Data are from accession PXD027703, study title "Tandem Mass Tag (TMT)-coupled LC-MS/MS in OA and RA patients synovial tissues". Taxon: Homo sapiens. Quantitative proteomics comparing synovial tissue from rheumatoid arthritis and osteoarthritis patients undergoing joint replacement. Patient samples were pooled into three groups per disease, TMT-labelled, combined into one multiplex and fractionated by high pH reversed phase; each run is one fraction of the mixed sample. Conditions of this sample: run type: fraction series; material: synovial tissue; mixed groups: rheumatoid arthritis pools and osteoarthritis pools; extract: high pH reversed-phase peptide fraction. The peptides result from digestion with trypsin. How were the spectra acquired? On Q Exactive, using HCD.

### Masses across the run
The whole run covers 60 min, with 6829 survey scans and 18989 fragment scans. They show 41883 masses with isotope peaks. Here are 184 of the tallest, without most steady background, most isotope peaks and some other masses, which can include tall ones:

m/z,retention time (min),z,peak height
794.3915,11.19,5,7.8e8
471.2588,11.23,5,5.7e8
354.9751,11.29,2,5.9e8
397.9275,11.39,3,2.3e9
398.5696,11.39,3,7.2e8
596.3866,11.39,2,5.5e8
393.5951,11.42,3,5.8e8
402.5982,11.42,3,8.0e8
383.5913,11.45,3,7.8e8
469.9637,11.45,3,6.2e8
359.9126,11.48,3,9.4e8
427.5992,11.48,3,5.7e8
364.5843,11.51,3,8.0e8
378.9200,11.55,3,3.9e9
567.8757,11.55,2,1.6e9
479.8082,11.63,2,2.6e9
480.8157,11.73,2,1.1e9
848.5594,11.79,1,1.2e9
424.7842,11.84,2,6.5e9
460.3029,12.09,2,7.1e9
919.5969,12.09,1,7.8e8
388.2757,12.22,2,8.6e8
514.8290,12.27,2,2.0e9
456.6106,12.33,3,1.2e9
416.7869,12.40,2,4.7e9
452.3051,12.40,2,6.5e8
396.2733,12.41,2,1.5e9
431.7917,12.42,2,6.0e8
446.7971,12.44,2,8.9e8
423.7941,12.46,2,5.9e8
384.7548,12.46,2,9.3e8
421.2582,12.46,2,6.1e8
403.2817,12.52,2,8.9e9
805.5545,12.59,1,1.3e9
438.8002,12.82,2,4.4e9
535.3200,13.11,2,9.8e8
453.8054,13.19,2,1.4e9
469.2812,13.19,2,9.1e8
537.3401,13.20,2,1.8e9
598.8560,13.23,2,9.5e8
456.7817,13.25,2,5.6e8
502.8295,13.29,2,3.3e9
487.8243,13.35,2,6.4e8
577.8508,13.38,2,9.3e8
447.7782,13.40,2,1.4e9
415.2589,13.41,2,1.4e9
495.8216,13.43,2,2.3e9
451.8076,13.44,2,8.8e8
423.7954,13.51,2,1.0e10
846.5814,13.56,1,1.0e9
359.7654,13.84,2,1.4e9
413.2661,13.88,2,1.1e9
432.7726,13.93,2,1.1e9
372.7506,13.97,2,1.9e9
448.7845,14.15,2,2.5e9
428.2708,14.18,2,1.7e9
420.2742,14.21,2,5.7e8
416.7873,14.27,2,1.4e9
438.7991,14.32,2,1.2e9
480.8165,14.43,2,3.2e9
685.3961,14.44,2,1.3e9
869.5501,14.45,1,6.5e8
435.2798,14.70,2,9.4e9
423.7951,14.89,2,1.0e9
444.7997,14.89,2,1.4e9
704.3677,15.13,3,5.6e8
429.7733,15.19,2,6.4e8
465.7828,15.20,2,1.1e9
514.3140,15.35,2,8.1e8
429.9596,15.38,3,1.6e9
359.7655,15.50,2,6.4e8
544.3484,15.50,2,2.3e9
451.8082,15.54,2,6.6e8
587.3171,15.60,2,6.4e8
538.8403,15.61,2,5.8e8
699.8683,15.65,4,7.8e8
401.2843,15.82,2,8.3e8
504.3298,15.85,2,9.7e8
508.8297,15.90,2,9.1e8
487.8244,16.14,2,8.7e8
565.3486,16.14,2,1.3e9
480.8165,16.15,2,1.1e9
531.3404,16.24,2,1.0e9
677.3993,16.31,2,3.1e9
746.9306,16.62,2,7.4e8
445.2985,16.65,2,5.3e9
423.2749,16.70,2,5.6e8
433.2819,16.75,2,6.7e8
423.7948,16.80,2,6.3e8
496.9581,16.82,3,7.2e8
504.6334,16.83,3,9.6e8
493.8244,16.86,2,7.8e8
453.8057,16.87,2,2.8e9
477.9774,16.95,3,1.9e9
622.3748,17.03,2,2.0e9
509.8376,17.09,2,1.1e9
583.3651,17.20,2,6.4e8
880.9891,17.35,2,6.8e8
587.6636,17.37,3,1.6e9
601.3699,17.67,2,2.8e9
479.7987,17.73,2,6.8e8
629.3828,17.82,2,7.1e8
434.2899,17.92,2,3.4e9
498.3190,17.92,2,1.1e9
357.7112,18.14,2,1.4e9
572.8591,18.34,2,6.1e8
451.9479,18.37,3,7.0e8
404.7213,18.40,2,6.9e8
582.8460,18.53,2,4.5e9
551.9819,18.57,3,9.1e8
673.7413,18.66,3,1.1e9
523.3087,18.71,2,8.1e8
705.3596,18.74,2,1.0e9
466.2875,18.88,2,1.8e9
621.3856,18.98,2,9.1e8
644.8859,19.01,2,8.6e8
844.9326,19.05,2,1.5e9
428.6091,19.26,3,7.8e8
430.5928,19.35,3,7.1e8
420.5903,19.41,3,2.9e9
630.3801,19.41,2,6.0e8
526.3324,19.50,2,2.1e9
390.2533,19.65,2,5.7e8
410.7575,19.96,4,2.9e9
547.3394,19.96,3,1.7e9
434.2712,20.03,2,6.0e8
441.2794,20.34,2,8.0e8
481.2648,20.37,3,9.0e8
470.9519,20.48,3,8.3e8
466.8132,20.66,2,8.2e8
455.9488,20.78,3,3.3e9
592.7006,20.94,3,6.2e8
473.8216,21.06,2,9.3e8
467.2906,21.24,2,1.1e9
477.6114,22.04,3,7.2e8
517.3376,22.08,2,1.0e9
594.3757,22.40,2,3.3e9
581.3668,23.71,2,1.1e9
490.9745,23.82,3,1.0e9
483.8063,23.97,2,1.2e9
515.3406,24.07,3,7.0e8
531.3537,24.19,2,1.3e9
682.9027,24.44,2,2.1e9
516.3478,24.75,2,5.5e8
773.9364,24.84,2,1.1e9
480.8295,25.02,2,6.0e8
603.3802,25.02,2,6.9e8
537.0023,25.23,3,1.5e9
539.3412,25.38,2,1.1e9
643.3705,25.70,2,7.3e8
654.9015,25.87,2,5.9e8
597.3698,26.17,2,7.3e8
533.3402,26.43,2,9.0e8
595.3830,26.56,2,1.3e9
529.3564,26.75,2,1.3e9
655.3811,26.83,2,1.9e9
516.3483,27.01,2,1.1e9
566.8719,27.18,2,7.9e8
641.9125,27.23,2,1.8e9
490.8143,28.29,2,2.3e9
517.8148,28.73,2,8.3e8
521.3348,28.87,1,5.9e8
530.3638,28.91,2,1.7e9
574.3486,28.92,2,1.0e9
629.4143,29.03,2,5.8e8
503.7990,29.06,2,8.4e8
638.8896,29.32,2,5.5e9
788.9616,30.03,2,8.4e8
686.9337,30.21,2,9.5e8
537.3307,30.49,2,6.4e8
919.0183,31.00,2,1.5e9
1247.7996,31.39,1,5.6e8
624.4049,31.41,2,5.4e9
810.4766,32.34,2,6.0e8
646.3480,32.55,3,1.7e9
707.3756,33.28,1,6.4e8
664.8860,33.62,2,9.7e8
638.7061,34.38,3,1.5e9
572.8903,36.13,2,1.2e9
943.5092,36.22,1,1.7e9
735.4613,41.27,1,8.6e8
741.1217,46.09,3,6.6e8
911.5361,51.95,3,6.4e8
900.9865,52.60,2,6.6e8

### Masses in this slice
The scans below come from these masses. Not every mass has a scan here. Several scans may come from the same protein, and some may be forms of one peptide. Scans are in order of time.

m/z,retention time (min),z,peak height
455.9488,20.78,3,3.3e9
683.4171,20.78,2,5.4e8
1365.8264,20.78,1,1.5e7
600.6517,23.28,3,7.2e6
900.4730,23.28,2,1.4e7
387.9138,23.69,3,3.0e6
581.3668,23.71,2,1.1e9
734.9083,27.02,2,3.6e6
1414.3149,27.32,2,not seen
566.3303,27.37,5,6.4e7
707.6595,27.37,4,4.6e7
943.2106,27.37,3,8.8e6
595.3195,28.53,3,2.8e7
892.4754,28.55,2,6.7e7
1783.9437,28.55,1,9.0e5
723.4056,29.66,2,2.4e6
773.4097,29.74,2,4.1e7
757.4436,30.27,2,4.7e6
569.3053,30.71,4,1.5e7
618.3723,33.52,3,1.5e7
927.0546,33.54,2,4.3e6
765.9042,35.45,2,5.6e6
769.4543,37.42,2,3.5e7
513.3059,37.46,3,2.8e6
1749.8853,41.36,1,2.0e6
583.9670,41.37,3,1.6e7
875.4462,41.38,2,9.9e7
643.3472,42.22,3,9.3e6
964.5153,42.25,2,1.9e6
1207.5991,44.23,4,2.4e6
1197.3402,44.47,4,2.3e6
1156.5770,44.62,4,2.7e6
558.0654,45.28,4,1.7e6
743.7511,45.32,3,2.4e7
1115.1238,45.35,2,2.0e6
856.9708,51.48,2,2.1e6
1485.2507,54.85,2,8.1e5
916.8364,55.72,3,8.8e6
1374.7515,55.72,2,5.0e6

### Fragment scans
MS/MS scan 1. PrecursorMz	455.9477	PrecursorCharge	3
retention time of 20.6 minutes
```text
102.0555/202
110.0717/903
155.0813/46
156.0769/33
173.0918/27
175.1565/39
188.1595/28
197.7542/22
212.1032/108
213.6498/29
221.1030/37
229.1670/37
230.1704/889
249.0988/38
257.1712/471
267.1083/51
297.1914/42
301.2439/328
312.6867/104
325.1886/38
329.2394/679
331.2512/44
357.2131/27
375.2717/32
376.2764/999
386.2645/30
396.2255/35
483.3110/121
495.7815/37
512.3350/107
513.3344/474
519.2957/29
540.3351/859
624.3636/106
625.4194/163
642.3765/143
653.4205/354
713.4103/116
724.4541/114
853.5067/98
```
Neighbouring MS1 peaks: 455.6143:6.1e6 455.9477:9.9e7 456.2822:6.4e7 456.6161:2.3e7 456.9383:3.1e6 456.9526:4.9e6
Fragment assignments:
ion	m/z
y1	376.28
imm H	110.07
intact tag	230.17
b4	540.34
b1	329.24
y2	513.33
y2^2	257.17
b5	653.42
a1	301.24
imm E	102.06
a5	625.42
y3	642.38
b3	483.31
y4	713.41
b6	724.45
internal PGG	212.10
y3-H2O	624.36
y3-H2O^2	312.69
b7	853.51
internal EH	267.11
internal PG	155.08
internal EH-H2O	249.10
internal PGGL	325.19
b8^2	495.78
internal PGGLA	396.23
y8^2	519.30
y4^2	357.21
Suggested sequence: (tmt)-VPGGLAEHK(tmt) - 99%
Source protein: Decorin (DCN, P07585)

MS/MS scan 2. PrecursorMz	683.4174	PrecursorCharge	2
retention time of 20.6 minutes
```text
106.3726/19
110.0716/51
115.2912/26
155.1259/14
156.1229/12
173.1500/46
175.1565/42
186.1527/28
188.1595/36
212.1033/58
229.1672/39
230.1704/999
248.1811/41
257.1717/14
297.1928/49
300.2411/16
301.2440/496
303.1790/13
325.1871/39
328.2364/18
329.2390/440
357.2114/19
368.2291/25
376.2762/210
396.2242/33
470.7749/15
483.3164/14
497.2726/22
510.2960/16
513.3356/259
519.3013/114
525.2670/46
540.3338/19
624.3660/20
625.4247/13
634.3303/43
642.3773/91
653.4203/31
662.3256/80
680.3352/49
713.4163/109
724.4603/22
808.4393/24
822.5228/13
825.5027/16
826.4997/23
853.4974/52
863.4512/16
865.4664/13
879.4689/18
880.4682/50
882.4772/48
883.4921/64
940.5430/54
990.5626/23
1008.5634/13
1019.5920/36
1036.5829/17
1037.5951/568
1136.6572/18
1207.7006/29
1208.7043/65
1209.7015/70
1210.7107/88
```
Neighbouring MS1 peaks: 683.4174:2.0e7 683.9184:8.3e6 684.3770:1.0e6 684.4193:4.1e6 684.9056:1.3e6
The same neutral mass as scan 1, in a different charge state and at about the same time. Recurring here: that scan's b6, b7, y1, y2, y3, y4, y4^2 and y8^2.
Fragment assignments:
ion	m/z
intact tag	230.17
y8	1037.60
a1	301.24
b1	329.24
y2	513.34
y1	376.28
y8^2	519.30
y4	713.42
y3	642.38
internal PGG	212.10
y7	940.54
b7	853.50
imm H	110.07
internal PGGLAE	525.27
internal PGGL	325.19
y8-H2O	1019.59
internal PGGLA	396.22
b5	653.42
b8	990.56
y5	826.50
b6	724.46
y3-H2O	624.37
b4	540.33
y4^2	357.21
a7	825.50
y8-H2O^2	510.30
y7^2	470.77
b3	483.32
a5	625.42
Suggested sequence: (tmt)-VPGGLAEHK(tmt) - 99%
Source protein: Decorin (DCN, P07585)

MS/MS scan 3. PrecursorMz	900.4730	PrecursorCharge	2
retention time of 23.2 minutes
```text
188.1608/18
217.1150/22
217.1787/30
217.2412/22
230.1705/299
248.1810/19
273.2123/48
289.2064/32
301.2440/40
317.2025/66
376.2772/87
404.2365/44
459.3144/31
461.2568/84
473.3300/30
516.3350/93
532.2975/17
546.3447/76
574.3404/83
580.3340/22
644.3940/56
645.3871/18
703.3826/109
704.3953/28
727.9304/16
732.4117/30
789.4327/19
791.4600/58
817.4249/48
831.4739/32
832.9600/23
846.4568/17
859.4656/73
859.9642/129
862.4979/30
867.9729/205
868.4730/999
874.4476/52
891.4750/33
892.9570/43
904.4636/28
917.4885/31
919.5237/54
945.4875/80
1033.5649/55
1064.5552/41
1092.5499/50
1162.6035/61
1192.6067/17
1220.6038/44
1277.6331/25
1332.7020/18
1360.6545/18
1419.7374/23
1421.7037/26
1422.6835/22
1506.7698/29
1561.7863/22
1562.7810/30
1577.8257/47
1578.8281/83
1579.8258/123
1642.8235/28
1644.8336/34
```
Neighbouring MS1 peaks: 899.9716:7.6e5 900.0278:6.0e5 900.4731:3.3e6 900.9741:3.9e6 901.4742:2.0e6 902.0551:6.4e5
Fragment assignments:
ion	m/z
prec-CH4SO^2	868.47
intact tag	230.17
b5	703.38
y3-CH4SO	516.34
y1	376.28
b3	461.26
b4	574.34
b8	945.49
a4	546.34
b1	317.20
y9-CH4SO	1162.60
y5-CH4SO	791.46
y4-CH4SO	644.39
y8-CH4SO	1033.56
y7-CH4SO	919.52
b7	874.45
b9	1092.55
b6	817.42
b10	1220.60
b2	404.24
a9	1064.56
prec-H2O^2	891.48
a1	289.21
a8	917.49
y2-CH4SO	459.31
y6-CH4SO	862.50
b11	1277.63
y12-CH4SO	1419.74
y3	580.33
a6	789.43
a7	846.46
Suggested sequence: (tmt)-SSGIENGAFQGM(ox)K(tmt) - 99%
Source protein: Decorin (DCN, P07585)

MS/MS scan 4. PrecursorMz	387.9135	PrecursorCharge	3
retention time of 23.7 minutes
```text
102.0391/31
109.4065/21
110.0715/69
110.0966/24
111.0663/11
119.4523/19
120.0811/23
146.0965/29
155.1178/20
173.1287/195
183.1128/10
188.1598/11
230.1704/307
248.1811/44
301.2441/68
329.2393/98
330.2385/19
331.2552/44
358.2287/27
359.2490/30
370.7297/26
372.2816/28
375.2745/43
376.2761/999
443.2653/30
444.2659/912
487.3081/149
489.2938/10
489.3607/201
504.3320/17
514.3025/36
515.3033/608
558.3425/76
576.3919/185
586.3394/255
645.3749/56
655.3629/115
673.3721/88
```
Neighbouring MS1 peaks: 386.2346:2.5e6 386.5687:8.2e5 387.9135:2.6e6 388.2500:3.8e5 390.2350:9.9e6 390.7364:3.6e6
Fragment assignments:
ion	m/z
y1	376.28
b2	444.27
b3	515.30
intact tag	230.17
b4	586.34
y2	489.36
y3	576.39
a3	487.31
b5-H2O	655.36
b1	329.24
b5	673.37
a4	558.34
a1	301.24
a5	645.37
y1-NH3	359.25
Suggested sequence: (tmt)-VDAASLK(tmt) - 99%
Source protein: Decorin (DCN, P07585)

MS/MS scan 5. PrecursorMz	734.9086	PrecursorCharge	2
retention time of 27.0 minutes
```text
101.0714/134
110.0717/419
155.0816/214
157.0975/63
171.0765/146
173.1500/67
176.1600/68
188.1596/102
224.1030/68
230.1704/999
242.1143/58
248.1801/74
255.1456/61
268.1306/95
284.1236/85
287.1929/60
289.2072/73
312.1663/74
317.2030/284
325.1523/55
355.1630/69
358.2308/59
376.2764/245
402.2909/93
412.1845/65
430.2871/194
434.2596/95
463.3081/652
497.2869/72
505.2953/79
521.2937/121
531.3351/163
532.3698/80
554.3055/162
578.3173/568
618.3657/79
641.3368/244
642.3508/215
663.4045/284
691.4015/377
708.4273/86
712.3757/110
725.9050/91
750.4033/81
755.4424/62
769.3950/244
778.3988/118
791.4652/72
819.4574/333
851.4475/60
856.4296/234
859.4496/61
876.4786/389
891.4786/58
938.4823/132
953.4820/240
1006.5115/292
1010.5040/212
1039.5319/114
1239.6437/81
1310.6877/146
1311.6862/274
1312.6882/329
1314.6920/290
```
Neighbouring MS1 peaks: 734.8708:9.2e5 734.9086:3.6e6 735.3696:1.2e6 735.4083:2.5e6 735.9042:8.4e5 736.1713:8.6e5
Fragment assignments:
ion	m/z
intact tag	230.17
y2	463.31
b7	1006.51
b1	317.20
y1	376.28
b2	430.29
b3	531.34
y6	938.48
b5	778.40
y7	1039.53
a2	402.29
prec-H2O^2	725.91
a5	750.40
b4	618.37
a1	289.21
y5	851.45
b6	891.48
Suggested sequence: (tmt)-SLTSC(cam)LDSK(tmt) - 99%
Source protein: Apolipoprotein M (APOM, O95445)

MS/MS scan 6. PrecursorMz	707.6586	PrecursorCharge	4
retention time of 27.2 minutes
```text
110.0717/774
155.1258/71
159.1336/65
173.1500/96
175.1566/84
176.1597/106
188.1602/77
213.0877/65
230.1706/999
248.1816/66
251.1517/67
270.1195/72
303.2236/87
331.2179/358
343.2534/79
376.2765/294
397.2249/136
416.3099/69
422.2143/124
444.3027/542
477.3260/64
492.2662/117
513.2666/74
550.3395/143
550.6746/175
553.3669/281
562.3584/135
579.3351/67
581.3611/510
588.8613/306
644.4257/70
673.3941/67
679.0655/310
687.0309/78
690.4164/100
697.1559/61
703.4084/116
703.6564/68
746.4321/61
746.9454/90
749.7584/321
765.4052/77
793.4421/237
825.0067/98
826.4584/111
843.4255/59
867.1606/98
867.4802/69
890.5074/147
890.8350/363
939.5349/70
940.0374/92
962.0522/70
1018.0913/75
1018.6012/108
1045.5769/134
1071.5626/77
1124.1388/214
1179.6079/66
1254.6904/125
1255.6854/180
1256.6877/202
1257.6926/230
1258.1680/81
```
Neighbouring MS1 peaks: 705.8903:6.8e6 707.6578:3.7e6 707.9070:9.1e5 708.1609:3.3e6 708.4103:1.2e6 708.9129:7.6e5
Fragment assignments:
ion	m/z
intact tag	230.17
imm H	110.07
b2	444.30
b3	581.36
b1	331.22
y13^3	749.76
y11^3	679.07
y5^2	588.86
y1	376.28
a3	553.37
b5	793.44
y13^2	1124.14
y7^3 isotope	550.67
y7^3	550.34
b5^2	397.22
y2	562.36
prec-NH3^4	703.41
b11^2	826.46
y11^2 isotope	1018.60
y3	690.42
y7^2	825.01
a1	303.22
y11^2	1018.09
a2	416.31
prec-NH3^4 isotope	703.66
internal LH	251.15
y3-NH3	673.39
internal PD	213.09
Suggested sequence: (tmt)-TLHPDLGTDK(tmt)DK(tmt)EQWK(tmt) - 99%
Source protein: L-lactate dehydrogenase A chain (LDHA, P00338)

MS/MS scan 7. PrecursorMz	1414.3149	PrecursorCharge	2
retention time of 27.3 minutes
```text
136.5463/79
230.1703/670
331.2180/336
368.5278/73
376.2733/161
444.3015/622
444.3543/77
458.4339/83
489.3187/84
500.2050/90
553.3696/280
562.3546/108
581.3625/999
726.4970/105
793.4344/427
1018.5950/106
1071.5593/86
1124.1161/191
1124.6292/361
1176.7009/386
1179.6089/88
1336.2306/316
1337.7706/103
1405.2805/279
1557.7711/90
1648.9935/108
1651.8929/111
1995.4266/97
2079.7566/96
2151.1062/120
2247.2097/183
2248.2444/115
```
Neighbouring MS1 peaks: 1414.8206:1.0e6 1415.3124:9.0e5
Same neutral mass as scan 6, at another charge and at about the same time. The peaks in common include that scan's b1, b2, b3, b5, y1, y2 and y13^2.
Fragment assignments:
ion	m/z
b3	581.36
intact tag	230.17
b2	444.30
b5	793.43
y5	1176.70
b14-H2O^2	1124.63
b1	331.22
a3	553.37
prec-H2O^2	1405.28
y13^2	1124.12
y13	2247.21
y1	376.27
b14-H2O	2248.24
b11	1651.89
y2	562.35
y7	1648.99
b9	1179.61
Suggested sequence: (tmt)-TLHPDLGTDK(tmt)DK(tmt)EQWK(tmt) - 99%
Source protein: L-lactate dehydrogenase A chain (LDHA, P00338)

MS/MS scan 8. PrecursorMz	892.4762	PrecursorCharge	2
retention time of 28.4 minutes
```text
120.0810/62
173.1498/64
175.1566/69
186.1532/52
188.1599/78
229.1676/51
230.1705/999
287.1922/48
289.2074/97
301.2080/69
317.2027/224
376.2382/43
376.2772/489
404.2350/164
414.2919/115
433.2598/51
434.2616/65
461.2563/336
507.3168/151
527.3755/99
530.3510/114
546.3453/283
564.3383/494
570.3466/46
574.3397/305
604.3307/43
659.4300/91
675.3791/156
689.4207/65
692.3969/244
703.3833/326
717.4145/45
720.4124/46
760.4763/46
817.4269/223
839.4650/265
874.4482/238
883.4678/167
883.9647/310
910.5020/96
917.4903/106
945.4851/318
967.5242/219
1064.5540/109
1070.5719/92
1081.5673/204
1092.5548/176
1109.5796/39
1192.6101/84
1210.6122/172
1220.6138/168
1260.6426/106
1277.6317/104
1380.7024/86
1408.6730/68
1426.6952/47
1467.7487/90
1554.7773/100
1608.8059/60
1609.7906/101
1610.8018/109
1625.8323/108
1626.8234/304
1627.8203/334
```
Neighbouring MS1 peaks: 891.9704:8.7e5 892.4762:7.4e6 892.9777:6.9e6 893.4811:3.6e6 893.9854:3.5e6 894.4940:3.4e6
Against scan 3, the neutral mass is about 15.99 Da lighter. Shared peaks include scan 3's b5, b6, b7, b8, b9, b10, b11 and y1. Moved by the same mass: scan 3's y3 to 564.34.
Fragment assignments:
ion	m/z
intact tag	230.17
y3	564.34
y1	376.28
b3	461.26
b5	703.38
b8	945.49
prec-NH3^2	883.96
b4	574.34
a4	546.35
y5	839.47
y4	692.40
b7	874.45
b1	317.20
b6	817.43
y7	967.52
y8	1081.57
b9	1092.55
y9	1210.61
b10	1220.61
prec-H2O^2	883.47
b2	404.24
y2	507.32
a9	1064.55
a8	917.49
b11	1277.63
a1	289.21
y6	910.50
y12	1467.75
y9-H2O	1192.61
b12	1408.67
imm F	120.08
a3	433.26
a2	376.24
Suggested sequence: (tmt)-SSGIENGAFQGMK(tmt) - 99%
Source protein: Decorin (DCN, P07585)

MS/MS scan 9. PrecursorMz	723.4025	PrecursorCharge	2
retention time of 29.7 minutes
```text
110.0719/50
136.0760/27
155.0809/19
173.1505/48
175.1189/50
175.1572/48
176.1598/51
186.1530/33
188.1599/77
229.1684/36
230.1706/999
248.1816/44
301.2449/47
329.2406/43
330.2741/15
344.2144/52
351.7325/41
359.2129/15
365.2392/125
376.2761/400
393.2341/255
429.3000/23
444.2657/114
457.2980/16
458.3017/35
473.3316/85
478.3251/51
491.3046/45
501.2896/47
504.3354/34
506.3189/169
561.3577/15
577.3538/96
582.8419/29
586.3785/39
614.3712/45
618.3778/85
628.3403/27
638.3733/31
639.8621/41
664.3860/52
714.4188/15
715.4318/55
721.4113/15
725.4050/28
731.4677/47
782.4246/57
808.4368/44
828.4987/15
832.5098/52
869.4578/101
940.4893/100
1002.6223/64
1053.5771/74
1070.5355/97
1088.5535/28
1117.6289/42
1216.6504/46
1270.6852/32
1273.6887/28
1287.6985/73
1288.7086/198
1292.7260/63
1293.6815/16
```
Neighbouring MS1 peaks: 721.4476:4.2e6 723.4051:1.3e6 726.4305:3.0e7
Fragment assignments:
ion	m/z
intact tag	230.17
y1	376.28
b1	393.23
b2	506.32
a1	365.24
y6	869.46
y7	940.49
b8	1070.54
b3	577.35
y8	1053.58
y5	782.42
b4	664.39
a2	478.33
y2	491.30
b6	808.44
y3	638.37
y4	725.41
imm Y	136.08
b5	721.41
Suggested sequence: (tmt)-YLASGSFDK(tmt) - 90%
Source protein: F-box-like/WD repeat-containing protein TBL1Y (TBL1Y, Q9BQ87) (or a close relative)

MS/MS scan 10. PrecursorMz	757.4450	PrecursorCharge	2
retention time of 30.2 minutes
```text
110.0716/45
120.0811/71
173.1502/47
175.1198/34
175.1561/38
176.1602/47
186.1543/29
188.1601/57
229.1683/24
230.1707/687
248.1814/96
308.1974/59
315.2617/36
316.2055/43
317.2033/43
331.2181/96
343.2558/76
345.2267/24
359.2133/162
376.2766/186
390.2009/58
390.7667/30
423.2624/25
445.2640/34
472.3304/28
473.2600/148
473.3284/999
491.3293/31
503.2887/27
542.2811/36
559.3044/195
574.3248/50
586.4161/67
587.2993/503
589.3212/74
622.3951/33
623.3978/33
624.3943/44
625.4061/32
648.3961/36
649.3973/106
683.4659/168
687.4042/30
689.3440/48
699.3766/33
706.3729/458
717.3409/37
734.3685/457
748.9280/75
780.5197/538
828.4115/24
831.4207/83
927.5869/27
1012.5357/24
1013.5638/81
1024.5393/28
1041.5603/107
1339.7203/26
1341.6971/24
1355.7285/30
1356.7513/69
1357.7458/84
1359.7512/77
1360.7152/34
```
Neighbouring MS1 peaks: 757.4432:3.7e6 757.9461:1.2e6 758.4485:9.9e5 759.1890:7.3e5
Fragment assignments:
ion	m/z
y2	473.33
intact tag	230.17
y5	780.52
b3	587.30
a4	706.37
b4	734.37
a3	559.30
y1	376.28
y4	683.47
b1	359.21
b2	473.26
b7	1041.56
a1	331.22
b5	831.42
a7	1013.56
prec-NH3^2	748.93
imm F	120.08
y3	586.42
internal PPL	308.20
b4-NH3	717.34
a2	445.26
y5^2	390.77
b7-NH3	1024.54
y6	927.59
Suggested sequence: (tmt)-ENNFPPLPK(tmt) - 99%
Source protein: Secretory carrier-associated membrane protein 4 (SCAMP4, Q969E2)

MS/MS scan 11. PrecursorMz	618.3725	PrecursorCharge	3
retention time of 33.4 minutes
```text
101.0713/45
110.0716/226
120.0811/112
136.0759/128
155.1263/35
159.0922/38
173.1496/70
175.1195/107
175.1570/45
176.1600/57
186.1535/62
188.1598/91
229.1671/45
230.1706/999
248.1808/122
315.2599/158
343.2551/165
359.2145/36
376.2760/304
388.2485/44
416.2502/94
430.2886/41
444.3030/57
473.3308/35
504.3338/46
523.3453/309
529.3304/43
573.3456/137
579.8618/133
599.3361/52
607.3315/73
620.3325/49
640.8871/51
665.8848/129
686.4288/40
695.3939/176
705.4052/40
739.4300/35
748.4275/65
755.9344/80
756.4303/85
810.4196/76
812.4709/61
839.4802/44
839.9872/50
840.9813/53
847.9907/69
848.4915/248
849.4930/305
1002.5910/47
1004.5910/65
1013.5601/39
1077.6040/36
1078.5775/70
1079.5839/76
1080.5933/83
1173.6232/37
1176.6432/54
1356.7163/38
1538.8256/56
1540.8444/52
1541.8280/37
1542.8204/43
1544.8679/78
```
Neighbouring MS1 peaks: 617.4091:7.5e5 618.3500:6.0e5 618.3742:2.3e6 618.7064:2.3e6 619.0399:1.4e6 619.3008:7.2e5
Fragment assignments:
ion	m/z
intact tag	230.17
y2	523.35
y1	376.28
y4	695.39
b1	343.26
a1	315.26
b3	573.35
b6^2	579.86
b8^2	665.88
imm F	120.08
y9^2 isotope	756.43
y9^2	755.93
y5	810.42
b2	444.30
y7^2	640.89
b4	686.43
y8^2	705.41
Suggested sequence: (tmt)-ITEIK(tmt)DGDFK(tmt) - 99%
Source protein: Decorin (DCN, P07585)

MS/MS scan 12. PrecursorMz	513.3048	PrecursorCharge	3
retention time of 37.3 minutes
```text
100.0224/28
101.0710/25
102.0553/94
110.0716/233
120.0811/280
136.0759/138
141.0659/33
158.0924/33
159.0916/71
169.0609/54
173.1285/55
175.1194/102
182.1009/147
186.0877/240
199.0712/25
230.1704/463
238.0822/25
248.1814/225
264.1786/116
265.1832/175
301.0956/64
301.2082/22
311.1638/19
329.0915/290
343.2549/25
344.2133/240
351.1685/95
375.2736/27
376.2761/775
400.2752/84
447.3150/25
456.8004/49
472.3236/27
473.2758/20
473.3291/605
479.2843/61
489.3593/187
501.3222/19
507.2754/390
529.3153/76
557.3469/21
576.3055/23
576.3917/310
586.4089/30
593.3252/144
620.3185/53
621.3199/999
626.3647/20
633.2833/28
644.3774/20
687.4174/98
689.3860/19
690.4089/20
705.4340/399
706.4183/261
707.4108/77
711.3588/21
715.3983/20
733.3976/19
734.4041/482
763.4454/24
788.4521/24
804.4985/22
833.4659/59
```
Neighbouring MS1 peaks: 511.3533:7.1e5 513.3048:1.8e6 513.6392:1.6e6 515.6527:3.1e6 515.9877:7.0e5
Fragment assignments:
ion	m/z
b3	621.32
y1	376.28
b4	734.40
intact tag	230.17
y4	705.43
b2	507.28
y3	576.39
b1	344.21
y2	489.36
a3	593.33
imm Y	136.08
y4-H2O	687.42
imm E	102.06
a2	479.28
b5	833.47
y5	804.50
Suggested sequence: (tmt)-NYNLVESLK(tmt) - 99%
Source protein: Heparin cofactor 2 (SERPIND1, P05546)

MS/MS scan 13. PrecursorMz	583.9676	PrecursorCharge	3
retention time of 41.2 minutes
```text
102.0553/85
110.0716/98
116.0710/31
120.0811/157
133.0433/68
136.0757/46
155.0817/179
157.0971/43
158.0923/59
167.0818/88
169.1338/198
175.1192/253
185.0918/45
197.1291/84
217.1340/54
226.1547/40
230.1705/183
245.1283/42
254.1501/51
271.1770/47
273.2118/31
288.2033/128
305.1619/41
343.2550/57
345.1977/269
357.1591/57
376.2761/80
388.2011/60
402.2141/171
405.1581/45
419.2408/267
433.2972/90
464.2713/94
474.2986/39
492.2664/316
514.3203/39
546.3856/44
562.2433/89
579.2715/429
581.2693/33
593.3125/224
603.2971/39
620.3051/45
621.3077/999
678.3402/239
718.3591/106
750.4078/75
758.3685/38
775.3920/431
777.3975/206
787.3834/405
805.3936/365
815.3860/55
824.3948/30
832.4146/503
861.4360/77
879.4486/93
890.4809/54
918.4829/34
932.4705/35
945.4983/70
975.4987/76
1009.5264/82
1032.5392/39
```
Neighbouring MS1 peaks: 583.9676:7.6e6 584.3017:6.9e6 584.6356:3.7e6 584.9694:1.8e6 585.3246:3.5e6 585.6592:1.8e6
Fragment assignments:
ion	m/z
b3	621.31
y7	832.41
y6	775.39
y4	579.27
b5-H2O	787.38
b5	805.39
b2	492.27
b1	345.20
y3	419.24
y1	175.12
y5	678.34
a3	593.31
a5	777.40
internal PV-CO	169.13
intact tag	230.17
internal GP	155.08
y3-NH3	402.21
imm F	120.08
b4	718.36
a2	464.27
y4-NH3	562.24
internal PS-H2O	167.08
imm E	102.06
internal PV	197.13
b7	975.50
y8	945.50
imm C(cam)	133.04
y6^2	388.20
y1-NH3	158.09
internal PVC(cam)	357.16
y7-NH3	815.39
a6	890.48
internal PF-CO	217.13
internal GPV	254.15
internal PS	185.09
internal C(cam)PF	405.16
internal PS-CO	157.10
internal PF	245.13
y2-NH3	305.16
b3-H2O	603.30
y9	1032.54
y6-NH3	758.37
b6	918.48
Suggested sequence: (tmt)-DFEPSLGPVC(cam)PFR - 99%
Source protein: Decorin (DCN, P07585)

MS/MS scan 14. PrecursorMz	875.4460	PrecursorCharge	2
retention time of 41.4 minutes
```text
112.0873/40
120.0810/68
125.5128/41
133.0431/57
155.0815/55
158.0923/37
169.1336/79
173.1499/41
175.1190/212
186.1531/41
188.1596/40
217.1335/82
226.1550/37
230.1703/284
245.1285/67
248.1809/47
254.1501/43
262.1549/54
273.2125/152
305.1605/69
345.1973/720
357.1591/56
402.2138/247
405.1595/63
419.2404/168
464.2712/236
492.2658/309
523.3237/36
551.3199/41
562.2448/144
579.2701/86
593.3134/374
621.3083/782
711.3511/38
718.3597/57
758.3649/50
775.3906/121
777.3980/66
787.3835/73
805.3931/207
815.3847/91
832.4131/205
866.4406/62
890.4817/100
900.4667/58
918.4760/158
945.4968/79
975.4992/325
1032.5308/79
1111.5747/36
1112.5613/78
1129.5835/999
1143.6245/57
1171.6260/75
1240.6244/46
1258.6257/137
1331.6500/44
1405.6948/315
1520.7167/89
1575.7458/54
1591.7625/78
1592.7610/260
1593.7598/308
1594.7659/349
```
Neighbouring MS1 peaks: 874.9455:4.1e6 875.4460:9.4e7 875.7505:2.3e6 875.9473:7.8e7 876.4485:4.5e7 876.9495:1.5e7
The same neutral mass as scan 13, in a different charge state and at about the same time. Shared peaks include scan 13's b7, y1, y3, y4, y6, y7, y8 and y9.
Fragment assignments:
ion	m/z
y10	1129.58
b3	621.31
b1	345.20
a3	593.31
b7	975.50
y12	1405.69
b2	492.27
intact tag	230.17
y3-NH3	402.21
a2	464.27
y1	175.12
b5	805.39
y7	832.41
y3	419.24
b6	918.48
y4-NH3	562.24
y11	1258.63
y6	775.39
a6	890.48
y7-NH3	815.38
y4	579.27
internal PF-CO	217.13
y9	1032.53
y8	945.50
y10-NH3	1112.56
b9	1171.63
b5-H2O	787.38
y2-NH3	305.16
imm F	120.08
internal PF	245.13
a5	777.40
internal C(cam)PF	405.16
prec-H2O^2	866.44
b6-H2O	900.47
a9	1143.62
imm C(cam)	133.04
b4	718.36
internal PVC(cam)	357.16
internal GP	155.08
y6-NH3	758.36
y11-H2O	1240.62
b10	1331.65
internal GPV	254.15
internal PSLGPV	551.32
imm R-NH3	112.09
y1-NH3	158.09
y10-H2O	1111.57
Suggested sequence: (tmt)-DFEPSLGPVC(cam)PFR - 99%
Source protein: Decorin (DCN, P07585)

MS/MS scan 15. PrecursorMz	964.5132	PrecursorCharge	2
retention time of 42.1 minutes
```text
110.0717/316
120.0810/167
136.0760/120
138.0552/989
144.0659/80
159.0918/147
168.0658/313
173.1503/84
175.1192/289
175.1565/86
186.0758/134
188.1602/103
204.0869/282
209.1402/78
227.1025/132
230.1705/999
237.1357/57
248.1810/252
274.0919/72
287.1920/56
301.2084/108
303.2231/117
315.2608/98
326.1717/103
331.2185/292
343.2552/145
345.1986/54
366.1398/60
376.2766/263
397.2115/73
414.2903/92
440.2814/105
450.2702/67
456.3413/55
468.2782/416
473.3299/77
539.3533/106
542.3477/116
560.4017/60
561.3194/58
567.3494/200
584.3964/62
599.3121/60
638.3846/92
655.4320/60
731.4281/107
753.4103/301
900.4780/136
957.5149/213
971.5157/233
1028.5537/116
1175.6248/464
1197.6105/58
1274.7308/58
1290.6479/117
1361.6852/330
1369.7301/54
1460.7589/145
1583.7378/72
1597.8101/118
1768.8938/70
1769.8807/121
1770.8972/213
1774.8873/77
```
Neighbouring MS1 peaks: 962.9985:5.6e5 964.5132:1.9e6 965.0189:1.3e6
Fragment assignments:
ion	m/z
intact tag	230.17
y10	1175.62
b2	468.28
y12	1361.69
imm H	110.07
b5	753.41
b1	331.22
y1	175.12
b7	971.52
y8	957.51
b3	567.35
imm F	120.08
imm W	159.09
y13	1460.76
b6	900.48
internal PE	227.10
y14	1597.81
a1	303.22
y11	1290.65
y9	1028.55
y6	731.43
a3	539.35
a2	440.28
internal PEV	326.17
b4	638.38
internal HV-CO	209.14
internal APEV	397.21
b2-H2O	450.27
b9^2	599.31
y4	561.32
b9	1197.61
internal HV	237.14
Suggested sequence: (tmt)-THVADFAPEVAWVTR - 99%
Source protein: Bifunctional glutamate/proline--tRNA ligase (EPRS1, P07814)

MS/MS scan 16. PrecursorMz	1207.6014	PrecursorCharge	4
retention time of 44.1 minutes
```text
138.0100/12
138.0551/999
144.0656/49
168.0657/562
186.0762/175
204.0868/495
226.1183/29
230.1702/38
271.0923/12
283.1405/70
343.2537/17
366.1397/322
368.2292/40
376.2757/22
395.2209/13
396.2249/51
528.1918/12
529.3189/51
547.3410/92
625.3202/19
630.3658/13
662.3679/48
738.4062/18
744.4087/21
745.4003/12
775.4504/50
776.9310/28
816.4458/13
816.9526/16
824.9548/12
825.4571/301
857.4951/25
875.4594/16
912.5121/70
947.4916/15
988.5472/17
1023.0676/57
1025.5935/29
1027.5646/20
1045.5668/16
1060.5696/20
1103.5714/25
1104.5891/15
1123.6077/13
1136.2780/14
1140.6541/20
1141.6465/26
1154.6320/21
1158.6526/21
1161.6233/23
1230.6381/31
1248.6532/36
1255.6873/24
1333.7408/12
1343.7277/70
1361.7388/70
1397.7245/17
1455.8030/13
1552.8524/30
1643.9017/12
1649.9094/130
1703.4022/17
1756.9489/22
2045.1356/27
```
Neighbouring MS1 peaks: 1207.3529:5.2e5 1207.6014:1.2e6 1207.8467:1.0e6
Fragment assignments: no ion series assigned
Suggested sequence: no confident match

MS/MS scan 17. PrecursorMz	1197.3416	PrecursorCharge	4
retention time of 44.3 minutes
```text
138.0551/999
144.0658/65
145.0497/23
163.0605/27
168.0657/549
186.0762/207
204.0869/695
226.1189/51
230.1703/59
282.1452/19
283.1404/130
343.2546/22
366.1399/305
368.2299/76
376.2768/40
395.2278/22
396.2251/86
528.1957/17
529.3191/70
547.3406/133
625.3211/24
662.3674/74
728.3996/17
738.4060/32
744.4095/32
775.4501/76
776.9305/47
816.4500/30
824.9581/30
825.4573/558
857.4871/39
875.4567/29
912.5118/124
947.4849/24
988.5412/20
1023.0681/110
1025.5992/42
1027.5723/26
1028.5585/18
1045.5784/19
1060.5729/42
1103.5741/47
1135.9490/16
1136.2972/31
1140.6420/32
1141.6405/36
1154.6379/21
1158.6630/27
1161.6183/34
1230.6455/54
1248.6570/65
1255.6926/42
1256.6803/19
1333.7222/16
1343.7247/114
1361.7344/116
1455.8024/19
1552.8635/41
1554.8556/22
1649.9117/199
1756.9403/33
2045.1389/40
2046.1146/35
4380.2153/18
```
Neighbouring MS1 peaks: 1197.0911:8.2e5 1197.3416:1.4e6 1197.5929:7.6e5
Fragment assignments: no ion series assigned
Suggested sequence: unknown

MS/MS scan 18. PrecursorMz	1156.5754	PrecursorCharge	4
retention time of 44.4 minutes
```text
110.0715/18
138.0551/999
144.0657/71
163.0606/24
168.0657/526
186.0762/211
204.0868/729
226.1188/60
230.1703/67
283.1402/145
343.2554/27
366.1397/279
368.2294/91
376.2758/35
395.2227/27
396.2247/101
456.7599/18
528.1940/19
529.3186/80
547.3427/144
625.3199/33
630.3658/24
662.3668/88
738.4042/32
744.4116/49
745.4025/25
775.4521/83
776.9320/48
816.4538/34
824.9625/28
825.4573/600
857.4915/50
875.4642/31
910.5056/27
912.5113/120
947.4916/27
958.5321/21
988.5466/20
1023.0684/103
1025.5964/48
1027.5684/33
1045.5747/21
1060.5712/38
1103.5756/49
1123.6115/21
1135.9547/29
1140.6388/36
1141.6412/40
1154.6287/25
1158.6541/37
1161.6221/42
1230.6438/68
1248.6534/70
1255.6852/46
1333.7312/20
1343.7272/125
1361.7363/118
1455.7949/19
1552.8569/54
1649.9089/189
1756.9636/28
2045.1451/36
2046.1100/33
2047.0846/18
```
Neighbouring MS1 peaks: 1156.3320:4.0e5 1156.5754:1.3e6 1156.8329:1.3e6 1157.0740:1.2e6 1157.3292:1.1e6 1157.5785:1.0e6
Fragment assignments: no ion series assigned
Suggested sequence: none found

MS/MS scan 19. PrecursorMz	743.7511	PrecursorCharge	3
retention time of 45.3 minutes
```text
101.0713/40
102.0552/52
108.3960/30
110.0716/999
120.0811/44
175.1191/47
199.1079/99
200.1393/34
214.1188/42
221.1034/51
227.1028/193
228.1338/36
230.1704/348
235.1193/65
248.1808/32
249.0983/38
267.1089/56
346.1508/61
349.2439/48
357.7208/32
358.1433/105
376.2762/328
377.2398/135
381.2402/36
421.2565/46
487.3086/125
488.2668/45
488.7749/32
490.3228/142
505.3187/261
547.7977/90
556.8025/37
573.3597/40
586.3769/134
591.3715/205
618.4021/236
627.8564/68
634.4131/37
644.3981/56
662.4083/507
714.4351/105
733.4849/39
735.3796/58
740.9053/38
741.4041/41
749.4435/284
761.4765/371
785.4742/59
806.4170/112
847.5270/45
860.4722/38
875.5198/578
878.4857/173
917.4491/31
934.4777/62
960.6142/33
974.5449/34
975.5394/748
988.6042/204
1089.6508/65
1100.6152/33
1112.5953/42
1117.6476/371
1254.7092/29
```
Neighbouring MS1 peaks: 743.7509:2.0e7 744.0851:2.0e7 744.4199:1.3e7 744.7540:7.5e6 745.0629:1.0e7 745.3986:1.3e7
Fragment assignments:
ion	m/z
imm H	110.07
y6	975.54
b6	875.52
b4	662.41
b5	761.48
b8	1117.65
intact tag	230.17
y1	376.28
y4	749.44
y2	505.32
y3	618.40
b3	591.37
b7	988.60
internal PE	227.10
y5	878.49
b2	490.32
b1	377.24
y2-H2O	487.31
b12^2	806.42
internal PEM	358.14
internal PE-CO	199.11
y7-H2O^2	547.80
b9^2	627.86
internal HP	235.12
a8	1089.65
b4-H2O	644.40
internal EH	267.11
imm E	102.06
a1	349.24
a6	847.53
imm F	120.08
y7	1112.60
internal VN	214.12
b11^2 isotope	741.40
b3-H2O	573.36
a5	733.48
internal EH-H2O	249.10
y5-H2O	860.47
b11^2	740.91
y7^2	556.80
a4	634.41
internal NL	228.13
internal NL-CO	200.14
a7	960.61
b8-NH3	1100.62
b9	1254.71
Suggested sequence: (tmt)-FLTAVNLEHPEMLEK(tmt) - 99%
Source protein: Glutathione S-transferase kappa 1 (GSTK1, Q9Y2Q3)

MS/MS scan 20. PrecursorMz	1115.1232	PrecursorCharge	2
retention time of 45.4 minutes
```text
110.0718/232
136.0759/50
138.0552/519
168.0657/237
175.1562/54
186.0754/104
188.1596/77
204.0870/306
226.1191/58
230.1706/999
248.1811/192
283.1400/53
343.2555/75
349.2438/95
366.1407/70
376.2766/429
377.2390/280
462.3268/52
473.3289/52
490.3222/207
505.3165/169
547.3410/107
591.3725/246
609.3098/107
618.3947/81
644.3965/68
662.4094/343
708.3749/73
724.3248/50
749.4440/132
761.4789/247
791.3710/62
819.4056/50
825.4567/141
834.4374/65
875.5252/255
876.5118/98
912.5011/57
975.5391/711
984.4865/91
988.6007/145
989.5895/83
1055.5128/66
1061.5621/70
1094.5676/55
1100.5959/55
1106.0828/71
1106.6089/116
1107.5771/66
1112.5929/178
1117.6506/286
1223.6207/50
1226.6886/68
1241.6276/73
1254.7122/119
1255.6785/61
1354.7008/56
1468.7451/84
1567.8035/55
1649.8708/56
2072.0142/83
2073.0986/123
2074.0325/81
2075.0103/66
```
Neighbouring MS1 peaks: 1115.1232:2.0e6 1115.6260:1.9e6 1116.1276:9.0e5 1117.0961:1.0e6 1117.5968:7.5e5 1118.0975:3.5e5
The same neutral mass as scan 19, in a different charge state and at about the same time. Shared peaks include that scan's b8, b9, y1, y2, y3, y4, y6 and y7.
Fragment assignments:
ion	m/z
intact tag	230.17
y6	975.54
y1	376.28
b4	662.41
b8	1117.65
b1	377.24
b6	875.53
b5	761.48
b3	591.37
imm H	110.07
b2	490.32
y7	1112.59
y2	505.32
b7	988.60
y4	749.44
b9	1254.71
prec-NH3^2	1106.61
a1	349.24
y10	1468.75
y3	618.39
y8	1241.63
b4-H2O	644.40
y9	1354.70
y7-H2O	1094.57
a2	462.33
y8-H2O	1223.62
Suggested sequence: (tmt)-FLTAVNLEHPEMLEK(tmt) - 99%
Source protein: Glutathione S-transferase kappa 1 (GSTK1, Q9Y2Q3)

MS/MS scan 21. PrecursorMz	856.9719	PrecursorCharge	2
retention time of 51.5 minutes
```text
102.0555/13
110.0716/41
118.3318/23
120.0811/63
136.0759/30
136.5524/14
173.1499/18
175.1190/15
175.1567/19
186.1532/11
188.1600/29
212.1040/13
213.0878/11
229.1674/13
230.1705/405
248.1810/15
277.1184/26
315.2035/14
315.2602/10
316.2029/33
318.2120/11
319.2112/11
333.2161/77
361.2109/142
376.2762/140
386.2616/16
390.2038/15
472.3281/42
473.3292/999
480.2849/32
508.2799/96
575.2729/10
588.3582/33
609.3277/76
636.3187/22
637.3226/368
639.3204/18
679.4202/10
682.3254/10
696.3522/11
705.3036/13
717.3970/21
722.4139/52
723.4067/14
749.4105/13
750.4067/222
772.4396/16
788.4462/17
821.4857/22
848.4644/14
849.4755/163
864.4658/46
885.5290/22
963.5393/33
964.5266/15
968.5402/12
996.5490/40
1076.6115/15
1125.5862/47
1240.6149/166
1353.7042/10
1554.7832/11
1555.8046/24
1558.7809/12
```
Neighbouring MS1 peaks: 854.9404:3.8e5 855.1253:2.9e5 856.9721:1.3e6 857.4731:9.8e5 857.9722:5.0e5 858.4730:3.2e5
Fragment assignments:
ion	m/z
y2	473.33
intact tag	230.17
b3	637.32
b4	750.41
b8	1240.61
b5	849.48
b1	361.21
y1	376.28
b2	508.28
a1	333.22
a3	609.33
imm F	120.08
a4	722.41
b7	1125.59
y5	864.47
b6	996.55
y3	588.36
y6	963.54
a2	480.28
internal FE	277.12
a5	821.49
y4	717.40
internal FEI	390.20
y7	1076.61
prec-NH3^2	848.46
imm E	102.06
internal DP	213.09
Suggested sequence: (tmt)-MFEIVFEDPK(tmt) - 99%
Source protein: Bifunctional glutamate/proline--tRNA ligase (EPRS1, P07814)

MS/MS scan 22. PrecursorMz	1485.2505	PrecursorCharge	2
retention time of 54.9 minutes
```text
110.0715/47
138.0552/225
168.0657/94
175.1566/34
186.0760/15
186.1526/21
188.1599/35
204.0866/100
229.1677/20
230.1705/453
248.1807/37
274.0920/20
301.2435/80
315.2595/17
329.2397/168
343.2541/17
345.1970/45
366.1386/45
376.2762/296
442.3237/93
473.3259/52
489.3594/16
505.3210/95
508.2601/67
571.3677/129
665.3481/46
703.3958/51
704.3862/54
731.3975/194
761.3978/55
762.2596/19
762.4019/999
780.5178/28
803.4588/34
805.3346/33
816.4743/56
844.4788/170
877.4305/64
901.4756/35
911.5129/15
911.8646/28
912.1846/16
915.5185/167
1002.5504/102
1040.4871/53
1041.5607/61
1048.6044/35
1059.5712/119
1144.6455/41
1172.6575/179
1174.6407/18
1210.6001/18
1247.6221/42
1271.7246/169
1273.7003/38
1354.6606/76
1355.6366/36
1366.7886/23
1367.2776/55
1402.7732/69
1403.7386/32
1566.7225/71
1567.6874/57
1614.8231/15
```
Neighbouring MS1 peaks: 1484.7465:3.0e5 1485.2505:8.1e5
Fragment assignments:
ion	m/z
y4	762.40
intact tag	230.17
y1	376.28
b4	731.40
b9	1172.66
b5	844.48
b10	1271.72
b1	329.24
b6	915.52
b3	571.37
b8	1059.57
b7	1002.55
y2	505.32
b2	442.32
a1	301.24
y10	1354.66
y12	1566.72
b11	1402.77
y5	877.43
b8-H2O	1041.56
y6	1040.49
y3	665.35
y8	1210.60
Suggested sequence: (tmt)-VLEC(cam)LASGIVMPDGSGIYDPC(cam)EK(tmt) isolated at M+1 - 99%
Source protein: Interleukin enhancer-binding factor 3 (ILF3, Q12906)

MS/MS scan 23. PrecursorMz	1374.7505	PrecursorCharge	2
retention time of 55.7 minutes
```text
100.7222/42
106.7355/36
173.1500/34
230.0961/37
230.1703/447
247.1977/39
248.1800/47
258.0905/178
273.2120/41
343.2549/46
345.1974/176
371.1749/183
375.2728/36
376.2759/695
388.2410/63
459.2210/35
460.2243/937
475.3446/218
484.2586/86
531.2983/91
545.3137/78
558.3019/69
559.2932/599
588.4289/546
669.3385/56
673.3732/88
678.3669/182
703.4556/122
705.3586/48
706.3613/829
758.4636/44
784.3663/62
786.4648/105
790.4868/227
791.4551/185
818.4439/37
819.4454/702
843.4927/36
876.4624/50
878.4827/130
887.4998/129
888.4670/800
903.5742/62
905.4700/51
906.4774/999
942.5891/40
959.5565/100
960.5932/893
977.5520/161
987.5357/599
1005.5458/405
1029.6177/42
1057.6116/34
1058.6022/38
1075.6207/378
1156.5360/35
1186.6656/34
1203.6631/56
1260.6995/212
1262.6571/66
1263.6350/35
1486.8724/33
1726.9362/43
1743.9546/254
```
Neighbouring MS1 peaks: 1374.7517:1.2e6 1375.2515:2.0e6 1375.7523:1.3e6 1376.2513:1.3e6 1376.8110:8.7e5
Fragment assignments:
ion	m/z
b6	906.48
b2	460.22
y7	960.59
b4	706.36
b6-H2O	888.47
b5	819.45
y1	376.28
b7-H2O	987.54
b3	559.29
y3	588.43
intact tag	230.17
b7	1005.55
y8	1075.62
y14	1743.95
y5	790.49
y2	475.34
y10	1260.70
a5	791.46
internal PC(cam)I	371.17
a4	678.37
internal PC(cam)	258.09
b1	345.20
a7	977.55
a6	878.48
y4	703.46
a3	531.30
internal PC(cam)IL	484.26
y6	903.57
internal PC(cam)ILGQ	669.34
y14-NH3	1726.94
y7-H2O	942.59
y8-NH3	1058.60
internal PC(cam)-CO	230.10
y8-H2O	1057.61
y12	1486.87
Suggested sequence: (tmt)-DDVFLSVPC(cam)ILGQN(deam)GISDLVK(tmt) - 99%
Source protein: L-lactate dehydrogenase A chain (LDHA, P00338)

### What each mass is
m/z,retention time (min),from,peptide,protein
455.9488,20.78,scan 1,(tmt)-VPGGLAEHK(tmt),DCN
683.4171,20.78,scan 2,(tmt)-VPGGLAEHK(tmt),DCN
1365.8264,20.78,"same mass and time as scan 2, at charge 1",(tmt)-VPGGLAEHK(tmt),DCN
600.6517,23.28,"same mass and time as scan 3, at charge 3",(tmt)-SSGIENGAFQGM(ox)K(tmt),DCN
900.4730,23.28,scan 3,(tmt)-SSGIENGAFQGM(ox)K(tmt),DCN
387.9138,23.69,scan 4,(tmt)-VDAASLK(tmt),DCN
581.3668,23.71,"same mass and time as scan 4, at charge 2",(tmt)-VDAASLK(tmt),DCN
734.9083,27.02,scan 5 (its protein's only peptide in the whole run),(tmt)-SLTSC(cam)LDSK(tmt),APOM (rests on one peptide)
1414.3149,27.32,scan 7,(tmt)-TLHPDLGTDK(tmt)DK(tmt)EQWK(tmt),LDHA
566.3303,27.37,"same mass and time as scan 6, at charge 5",(tmt)-TLHPDLGTDK(tmt)DK(tmt)EQWK(tmt),LDHA
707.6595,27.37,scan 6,(tmt)-TLHPDLGTDK(tmt)DK(tmt)EQWK(tmt),LDHA
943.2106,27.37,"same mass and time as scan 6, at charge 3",(tmt)-TLHPDLGTDK(tmt)DK(tmt)EQWK(tmt),LDHA
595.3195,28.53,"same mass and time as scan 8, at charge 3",(tmt)-SSGIENGAFQGMK(tmt),DCN
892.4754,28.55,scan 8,(tmt)-SSGIENGAFQGMK(tmt),DCN
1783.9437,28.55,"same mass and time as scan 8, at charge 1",(tmt)-SSGIENGAFQGMK(tmt),DCN
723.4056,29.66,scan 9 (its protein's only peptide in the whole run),(tmt)-YLASGSFDK(tmt),TBL1Y (or a close relative) (rests on one peptide)
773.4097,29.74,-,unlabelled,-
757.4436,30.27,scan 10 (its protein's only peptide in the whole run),(tmt)-ENNFPPLPK(tmt),SCAMP4 (rests on one peptide)
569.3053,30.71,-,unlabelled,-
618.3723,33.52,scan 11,(tmt)-ITEIK(tmt)DGDFK(tmt),DCN
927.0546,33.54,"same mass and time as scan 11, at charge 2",(tmt)-ITEIK(tmt)DGDFK(tmt),DCN
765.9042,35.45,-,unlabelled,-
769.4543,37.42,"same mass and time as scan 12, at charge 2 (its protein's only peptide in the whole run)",(tmt)-NYNLVESLK(tmt),SERPIND1 (rests on one peptide)
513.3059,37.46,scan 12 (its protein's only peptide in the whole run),(tmt)-NYNLVESLK(tmt),SERPIND1 (rests on one peptide)
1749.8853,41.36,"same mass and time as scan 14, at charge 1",(tmt)-DFEPSLGPVC(cam)PFR,DCN
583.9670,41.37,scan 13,(tmt)-DFEPSLGPVC(cam)PFR,DCN
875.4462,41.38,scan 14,(tmt)-DFEPSLGPVC(cam)PFR,DCN
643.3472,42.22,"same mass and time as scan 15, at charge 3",(tmt)-THVADFAPEVAWVTR,EPRS1
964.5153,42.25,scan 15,(tmt)-THVADFAPEVAWVTR,EPRS1
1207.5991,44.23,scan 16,unlabelled,-
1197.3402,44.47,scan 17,unlabelled,-
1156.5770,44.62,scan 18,unlabelled,-
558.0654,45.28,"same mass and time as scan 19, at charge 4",(tmt)-FLTAVNLEHPEMLEK(tmt),GSTK1
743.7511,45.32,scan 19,(tmt)-FLTAVNLEHPEMLEK(tmt),GSTK1
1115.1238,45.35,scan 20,(tmt)-FLTAVNLEHPEMLEK(tmt),GSTK1
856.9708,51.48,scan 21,(tmt)-MFEIVFEDPK(tmt),EPRS1
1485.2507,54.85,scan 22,(tmt)-VLEC(cam)LASGIVMPDGSGIYDPC(cam)EK(tmt) isolated at M+1,ILF3
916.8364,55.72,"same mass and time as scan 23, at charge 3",(tmt)-DDVFLSVPC(cam)ILGQN(deam)GISDLVK(tmt),LDHA
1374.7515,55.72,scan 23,(tmt)-DDVFLSVPC(cam)ILGQN(deam)GISDLVK(tmt),LDHA

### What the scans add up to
- Scans 1, 2, 3, 4, 8, 11, 13 and 14: 5 peptides of Decorin (DCN, P07585). These scans cover residues 45-57, 93-102, 188-200, 236-242 and 284-292 of its 359 residues.
- Scans 6, 7 and 23: 2 peptides of L-lactate dehydrogenase A chain (LDHA, P00338). These scans cover residues 213-228 and 285-305 of its 332 residues.
- Scans 15 and 21: 2 peptides of Bifunctional glutamate/proline--tRNA ligase (EPRS1, P07814). These scans cover residues 1092-1106 and 1251-1260 of its 1512 residues.